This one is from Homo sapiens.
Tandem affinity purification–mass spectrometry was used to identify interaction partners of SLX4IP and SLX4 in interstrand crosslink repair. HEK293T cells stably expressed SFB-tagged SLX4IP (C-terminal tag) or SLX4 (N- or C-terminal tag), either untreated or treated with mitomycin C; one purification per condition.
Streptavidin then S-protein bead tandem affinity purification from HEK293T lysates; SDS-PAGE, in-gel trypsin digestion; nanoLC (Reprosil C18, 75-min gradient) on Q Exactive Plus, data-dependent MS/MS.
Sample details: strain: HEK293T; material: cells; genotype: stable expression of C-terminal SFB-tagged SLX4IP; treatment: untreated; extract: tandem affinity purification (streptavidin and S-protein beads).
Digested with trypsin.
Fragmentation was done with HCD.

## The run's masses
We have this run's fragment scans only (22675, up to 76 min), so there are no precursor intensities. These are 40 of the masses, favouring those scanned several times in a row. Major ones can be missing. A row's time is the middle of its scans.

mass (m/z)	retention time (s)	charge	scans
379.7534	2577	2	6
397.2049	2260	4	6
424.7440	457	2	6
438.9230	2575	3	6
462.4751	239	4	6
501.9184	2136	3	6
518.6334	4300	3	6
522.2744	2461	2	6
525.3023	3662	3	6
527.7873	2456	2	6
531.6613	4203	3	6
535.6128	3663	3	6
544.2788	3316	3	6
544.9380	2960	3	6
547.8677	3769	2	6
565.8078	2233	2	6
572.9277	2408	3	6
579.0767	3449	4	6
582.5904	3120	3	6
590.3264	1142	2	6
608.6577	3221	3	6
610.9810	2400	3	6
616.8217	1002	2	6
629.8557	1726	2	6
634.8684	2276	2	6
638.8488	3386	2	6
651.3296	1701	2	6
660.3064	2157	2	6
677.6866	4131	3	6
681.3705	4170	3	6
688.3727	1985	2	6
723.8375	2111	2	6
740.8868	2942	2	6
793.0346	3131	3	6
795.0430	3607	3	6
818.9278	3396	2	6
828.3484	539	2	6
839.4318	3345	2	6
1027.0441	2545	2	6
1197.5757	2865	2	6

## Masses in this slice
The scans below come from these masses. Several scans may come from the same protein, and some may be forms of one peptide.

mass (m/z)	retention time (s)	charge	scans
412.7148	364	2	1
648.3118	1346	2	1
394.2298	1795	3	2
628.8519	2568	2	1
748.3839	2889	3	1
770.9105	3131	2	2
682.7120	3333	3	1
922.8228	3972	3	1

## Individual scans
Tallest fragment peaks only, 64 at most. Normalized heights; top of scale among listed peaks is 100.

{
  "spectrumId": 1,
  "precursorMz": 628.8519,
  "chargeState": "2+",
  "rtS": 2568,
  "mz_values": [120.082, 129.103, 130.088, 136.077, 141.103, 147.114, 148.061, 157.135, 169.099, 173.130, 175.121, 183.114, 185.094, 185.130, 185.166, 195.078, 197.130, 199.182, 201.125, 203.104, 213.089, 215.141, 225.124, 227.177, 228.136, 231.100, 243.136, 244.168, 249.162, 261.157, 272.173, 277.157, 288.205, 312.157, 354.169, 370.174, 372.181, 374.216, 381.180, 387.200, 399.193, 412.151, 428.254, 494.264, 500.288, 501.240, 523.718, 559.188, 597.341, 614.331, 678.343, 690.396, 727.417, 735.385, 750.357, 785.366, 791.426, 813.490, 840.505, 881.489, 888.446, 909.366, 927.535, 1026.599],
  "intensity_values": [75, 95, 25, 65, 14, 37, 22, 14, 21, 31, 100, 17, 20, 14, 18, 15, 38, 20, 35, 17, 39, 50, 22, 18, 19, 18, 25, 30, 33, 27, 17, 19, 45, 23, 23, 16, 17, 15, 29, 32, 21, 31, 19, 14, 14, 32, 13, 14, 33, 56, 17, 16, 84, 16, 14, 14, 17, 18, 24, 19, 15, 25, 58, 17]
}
Putative IDs:
1. ETVSILLNPDR, 99%
From: Short transient receptor potential channel 4-associated protein (TRPC4AP, Q8TEL6)
Peaks accounted for:
- 175.121: y1
- 203.104: a2
- 213.089: b2-18
- 231.100: b2
- 312.157: b3-18
- 370.174: y3-17
- 387.200: y3
- 399.193: b4-18
- 501.240: y4
- 614.331: y5
- 727.417: y6
- 840.505: y7
- 927.535: y8
- 1026.599: y9

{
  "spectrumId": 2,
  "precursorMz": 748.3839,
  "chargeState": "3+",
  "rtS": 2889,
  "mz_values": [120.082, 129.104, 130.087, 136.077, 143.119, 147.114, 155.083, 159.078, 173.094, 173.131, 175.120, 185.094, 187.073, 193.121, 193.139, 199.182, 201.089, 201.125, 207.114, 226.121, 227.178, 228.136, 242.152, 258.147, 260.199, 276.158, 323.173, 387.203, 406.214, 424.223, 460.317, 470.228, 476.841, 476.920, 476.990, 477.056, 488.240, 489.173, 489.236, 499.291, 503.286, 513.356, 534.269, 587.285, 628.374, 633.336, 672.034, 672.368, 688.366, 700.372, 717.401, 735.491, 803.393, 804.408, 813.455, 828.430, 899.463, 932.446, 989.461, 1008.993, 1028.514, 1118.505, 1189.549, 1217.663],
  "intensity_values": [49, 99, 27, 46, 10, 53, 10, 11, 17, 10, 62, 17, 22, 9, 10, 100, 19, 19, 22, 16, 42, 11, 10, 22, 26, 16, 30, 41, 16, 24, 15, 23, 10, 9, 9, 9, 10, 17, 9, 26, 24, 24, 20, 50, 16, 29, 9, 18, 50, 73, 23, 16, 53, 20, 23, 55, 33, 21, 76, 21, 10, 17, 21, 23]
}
Putative IDs:
1. LIPPQTYLQAEGEDGQNLEK, 99%
From: Cullin-7 (CUL7, Q14999)
Peaks accounted for:
- 129.104: y1-18
- 130.087: y1-17
- 136.077: Imm-Y
- 147.114: y1
- 199.182: a2
- 227.178: b2
- 258.147: y2-18
- 276.158: y2
- 323.173: int PPQ
- 424.223: int PPQT
- 503.286: y4
- 587.285: int PPQTY
- 688.366: y6
- 700.372: int PPQTYL
- 803.393: y7
- 813.455: b7
- 932.446: y8
- 989.461: y9
- 1008.993: y18^2
- 1118.505: y10
- 1189.549: y11

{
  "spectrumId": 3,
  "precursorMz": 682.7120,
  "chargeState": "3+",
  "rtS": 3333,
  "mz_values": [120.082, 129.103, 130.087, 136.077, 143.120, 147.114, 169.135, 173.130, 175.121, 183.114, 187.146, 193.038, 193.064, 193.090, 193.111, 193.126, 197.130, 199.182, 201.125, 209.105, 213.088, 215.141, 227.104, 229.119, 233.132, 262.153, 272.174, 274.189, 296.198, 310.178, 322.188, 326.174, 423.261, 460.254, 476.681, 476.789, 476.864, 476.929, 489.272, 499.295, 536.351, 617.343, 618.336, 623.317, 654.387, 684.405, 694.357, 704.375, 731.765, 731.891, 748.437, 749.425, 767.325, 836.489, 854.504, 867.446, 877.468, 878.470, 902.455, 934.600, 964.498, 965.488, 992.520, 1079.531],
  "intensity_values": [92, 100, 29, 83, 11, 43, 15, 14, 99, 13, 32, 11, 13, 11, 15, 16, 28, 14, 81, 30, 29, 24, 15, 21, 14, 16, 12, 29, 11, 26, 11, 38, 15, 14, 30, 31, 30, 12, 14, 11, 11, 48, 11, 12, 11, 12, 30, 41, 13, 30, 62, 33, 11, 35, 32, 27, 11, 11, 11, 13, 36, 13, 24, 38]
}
Putative IDs:
1. DLTKPVVTISDEPDILYK, 98%
From: Small ribosomal subunit protein uS10m (MRPS10, P82664)
Peaks accounted for:
- 129.103: y1-18
- 130.087: y1-17
- 136.077: Imm-Y
- 147.114: y1
- 201.125: a2
- 229.119: b2
- 296.198: int PVV
- 310.178: y2
- 326.174: int PDI
- 423.261: y3
- 536.351: y4
- 654.387: b6
- 748.437: y6
- 836.489: b8-18
- 854.504: b8
- 877.468: y7
- 878.470: y7 iso1
- 1079.531: y9

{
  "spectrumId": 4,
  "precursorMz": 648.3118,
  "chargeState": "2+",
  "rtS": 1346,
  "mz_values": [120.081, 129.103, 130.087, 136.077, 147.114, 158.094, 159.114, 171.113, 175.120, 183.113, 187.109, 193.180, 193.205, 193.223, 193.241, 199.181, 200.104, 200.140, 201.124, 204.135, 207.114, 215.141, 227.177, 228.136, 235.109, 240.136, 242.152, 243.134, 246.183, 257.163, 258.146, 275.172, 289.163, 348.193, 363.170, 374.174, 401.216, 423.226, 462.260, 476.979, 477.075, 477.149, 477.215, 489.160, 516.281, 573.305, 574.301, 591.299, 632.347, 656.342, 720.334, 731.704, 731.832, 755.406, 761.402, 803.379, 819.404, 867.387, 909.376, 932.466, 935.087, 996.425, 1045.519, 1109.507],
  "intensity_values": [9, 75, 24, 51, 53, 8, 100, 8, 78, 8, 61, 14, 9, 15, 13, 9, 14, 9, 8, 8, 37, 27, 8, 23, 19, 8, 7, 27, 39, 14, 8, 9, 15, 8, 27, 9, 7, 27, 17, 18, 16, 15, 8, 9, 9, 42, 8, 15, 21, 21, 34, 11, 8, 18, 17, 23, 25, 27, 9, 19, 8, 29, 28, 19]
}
Putative IDs:
1. SVLEEM[+15.9949]ETDVK, 99%
From: Cullin-7 (CUL7, Q14999)
Peaks accounted for:
- 129.103: y1-18
- 130.087: y1-17
- 147.114: y1
- 159.114: a2
- 187.109: b2
- 246.183: y2
- 462.260: y4
- 591.299: y5
- 720.334: y6-18
- 803.379: y7-64
- 867.387: y7
- 996.425: y8
- 1045.519: y9-64
- 1109.507: y9

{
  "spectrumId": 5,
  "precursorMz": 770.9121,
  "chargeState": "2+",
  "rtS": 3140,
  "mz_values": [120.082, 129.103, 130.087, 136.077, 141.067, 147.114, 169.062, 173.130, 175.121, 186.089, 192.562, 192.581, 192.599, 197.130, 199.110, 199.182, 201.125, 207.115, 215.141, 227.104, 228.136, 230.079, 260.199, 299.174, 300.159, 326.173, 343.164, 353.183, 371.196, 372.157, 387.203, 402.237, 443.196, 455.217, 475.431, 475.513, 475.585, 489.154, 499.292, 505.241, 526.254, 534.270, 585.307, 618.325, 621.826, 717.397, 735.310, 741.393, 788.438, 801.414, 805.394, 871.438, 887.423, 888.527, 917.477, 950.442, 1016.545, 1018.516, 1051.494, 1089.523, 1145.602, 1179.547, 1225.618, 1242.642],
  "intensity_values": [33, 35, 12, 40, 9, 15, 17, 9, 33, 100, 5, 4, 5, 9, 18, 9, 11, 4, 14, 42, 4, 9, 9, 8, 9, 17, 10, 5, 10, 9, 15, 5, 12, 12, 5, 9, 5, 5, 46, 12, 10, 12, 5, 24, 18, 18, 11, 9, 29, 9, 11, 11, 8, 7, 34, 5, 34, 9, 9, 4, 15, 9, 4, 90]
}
Putative IDs:
1. ANIPEVEAVLNTDR, 99%
From: Short transient receptor potential channel 4-associated protein (TRPC4AP, Q8TEL6)
Peaks accounted for:
- 169.062: b2-17
- 175.121: y1
- 186.089: b2
- 199.110: int PE-28
- 227.104: int PE
- 228.136: int NI
- 299.174: b3
- 300.159: int VEA
- 326.173: int PEV
- 455.217: int PEVE
- 505.241: y4
- 526.254: int PEVEA
- 618.325: y5
- 621.826: y11^2
- 717.397: y6
- 788.438: y7
- 917.477: y8
- 1016.545: y9
- 1225.618: y11-17
- 1242.642: y11

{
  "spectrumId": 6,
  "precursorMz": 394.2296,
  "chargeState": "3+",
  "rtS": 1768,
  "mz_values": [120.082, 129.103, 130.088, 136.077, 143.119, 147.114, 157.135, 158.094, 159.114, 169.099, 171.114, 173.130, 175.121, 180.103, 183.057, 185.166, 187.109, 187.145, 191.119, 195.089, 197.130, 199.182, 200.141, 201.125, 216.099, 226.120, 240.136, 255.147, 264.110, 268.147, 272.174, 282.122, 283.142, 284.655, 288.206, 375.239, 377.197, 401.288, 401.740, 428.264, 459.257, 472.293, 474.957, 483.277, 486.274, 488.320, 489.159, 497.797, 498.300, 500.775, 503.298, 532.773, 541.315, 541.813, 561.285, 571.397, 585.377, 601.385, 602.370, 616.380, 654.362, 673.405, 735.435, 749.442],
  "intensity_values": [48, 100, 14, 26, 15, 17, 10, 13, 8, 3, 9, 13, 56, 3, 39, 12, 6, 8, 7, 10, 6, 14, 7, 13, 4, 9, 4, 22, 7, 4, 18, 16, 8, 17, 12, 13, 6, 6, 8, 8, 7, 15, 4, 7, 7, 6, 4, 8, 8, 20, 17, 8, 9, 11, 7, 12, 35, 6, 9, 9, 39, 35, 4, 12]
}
Putative IDs:
1. GLAPEQPVTLR, 98%
From: Acyl-coenzyme A thioesterase 1 (ACOT1, Q86TX2) (or a close relative)
Peaks accounted for:
- 143.119: a2
- 158.094: y1-17
- 171.114: b2
- 175.121: y1
- 288.206: y2
- 488.320: y4
- 585.377: y5

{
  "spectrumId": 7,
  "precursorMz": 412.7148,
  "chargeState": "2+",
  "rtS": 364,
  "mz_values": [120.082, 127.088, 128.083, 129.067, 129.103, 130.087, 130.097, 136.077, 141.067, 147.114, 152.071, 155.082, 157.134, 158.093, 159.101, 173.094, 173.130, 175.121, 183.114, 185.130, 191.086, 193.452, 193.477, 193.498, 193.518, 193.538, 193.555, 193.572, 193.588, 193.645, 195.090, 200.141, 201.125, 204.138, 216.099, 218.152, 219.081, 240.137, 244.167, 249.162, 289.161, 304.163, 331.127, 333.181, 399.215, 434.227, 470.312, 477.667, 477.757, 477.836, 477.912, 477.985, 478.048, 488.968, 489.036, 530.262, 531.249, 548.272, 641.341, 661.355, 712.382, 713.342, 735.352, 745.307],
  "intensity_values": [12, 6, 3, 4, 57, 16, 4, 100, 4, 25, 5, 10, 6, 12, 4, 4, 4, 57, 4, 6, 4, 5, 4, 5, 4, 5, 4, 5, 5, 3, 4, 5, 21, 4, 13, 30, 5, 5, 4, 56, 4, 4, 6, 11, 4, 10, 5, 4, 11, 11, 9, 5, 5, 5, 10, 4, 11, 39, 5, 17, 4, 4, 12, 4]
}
Putative IDs:
1. YINTDAK, 99%
From: Short transient receptor potential channel 4-associated protein (TRPC4AP, Q8TEL6)
Peaks accounted for:
- 129.103: y1-18
- 130.087: y1-17
- 136.077: Imm-Y
- 147.114: y1
- 200.141: y2-18
- 201.125: y2-17
- 216.099: int NT
- 218.152: y2
- 249.162: a2
- 331.127: int NTD
- 333.181: y3
- 434.227: y4
- 530.262: y5-18
- 531.249: y5-17
- 548.272: y5
- 661.355: y6

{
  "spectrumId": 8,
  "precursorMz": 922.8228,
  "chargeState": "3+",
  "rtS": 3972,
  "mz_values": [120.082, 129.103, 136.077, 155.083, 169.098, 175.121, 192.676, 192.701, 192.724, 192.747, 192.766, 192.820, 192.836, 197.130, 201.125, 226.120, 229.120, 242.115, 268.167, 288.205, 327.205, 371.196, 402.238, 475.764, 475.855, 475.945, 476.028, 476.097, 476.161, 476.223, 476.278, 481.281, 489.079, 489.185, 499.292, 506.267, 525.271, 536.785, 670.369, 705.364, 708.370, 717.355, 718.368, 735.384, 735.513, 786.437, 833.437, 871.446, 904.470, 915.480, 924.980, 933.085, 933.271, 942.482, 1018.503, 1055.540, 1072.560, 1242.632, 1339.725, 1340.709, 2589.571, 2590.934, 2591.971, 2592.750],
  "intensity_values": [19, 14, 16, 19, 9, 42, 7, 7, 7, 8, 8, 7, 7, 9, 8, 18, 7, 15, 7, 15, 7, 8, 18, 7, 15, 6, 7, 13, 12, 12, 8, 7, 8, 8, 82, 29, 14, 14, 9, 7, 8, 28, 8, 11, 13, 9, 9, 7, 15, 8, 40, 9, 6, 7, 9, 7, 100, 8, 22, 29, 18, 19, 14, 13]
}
Putative IDs:
1. SPGSIFQPQLADVSPGLPAAQAQPSFR, 90%
From: Cullin-7 (CUL7, Q14999)
Peaks accounted for:
- 120.082: Imm-F
- 175.121: y1
- 242.115: b3
- 268.167: int PGL
- 506.267: y4
- 525.271: int PQLAD
- 536.785: y10^2
- 670.369: y13^2
- 705.364: y6
- 717.355: b7
- 833.437: y7
- 904.470: y8
- 942.482: b9
- 1055.540: b10
- 1072.560: y10
- 1339.725: y13
- 1340.709: b13

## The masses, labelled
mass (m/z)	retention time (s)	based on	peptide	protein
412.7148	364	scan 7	YINTDAK	TRPC4AP
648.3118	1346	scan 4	SVLEEM[+15.9949]ETDVK	CUL7
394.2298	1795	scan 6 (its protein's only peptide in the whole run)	GLAPEQPVTLR	ACOT1 (or a close relative) (rests on one peptide)
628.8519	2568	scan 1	ETVSILLNPDR	TRPC4AP
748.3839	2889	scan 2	LIPPQTYLQAEGEDGQNLEK	CUL7
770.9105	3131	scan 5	ANIPEVEAVLNTDR	TRPC4AP
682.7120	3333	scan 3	DLTKPVVTISDEPDILYK	MRPS10
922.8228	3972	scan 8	SPGSIFQPQLADVSPGLPAAQAQPSFR	CUL7

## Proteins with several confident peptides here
- Scans 1, 5 and 7: 3 peptides of Short transient receptor potential channel 4-associated protein (TRPC4AP, Q8TEL6). These scans cover residues 491-504, 603-609 and 763-773 of its 797 residues.
- Scans 2, 4 and 8: 3 peptides of Cullin-7 (CUL7, Q14999). These scans cover residues 105-115, 326-352 and 1543-1562 of its 1698 residues.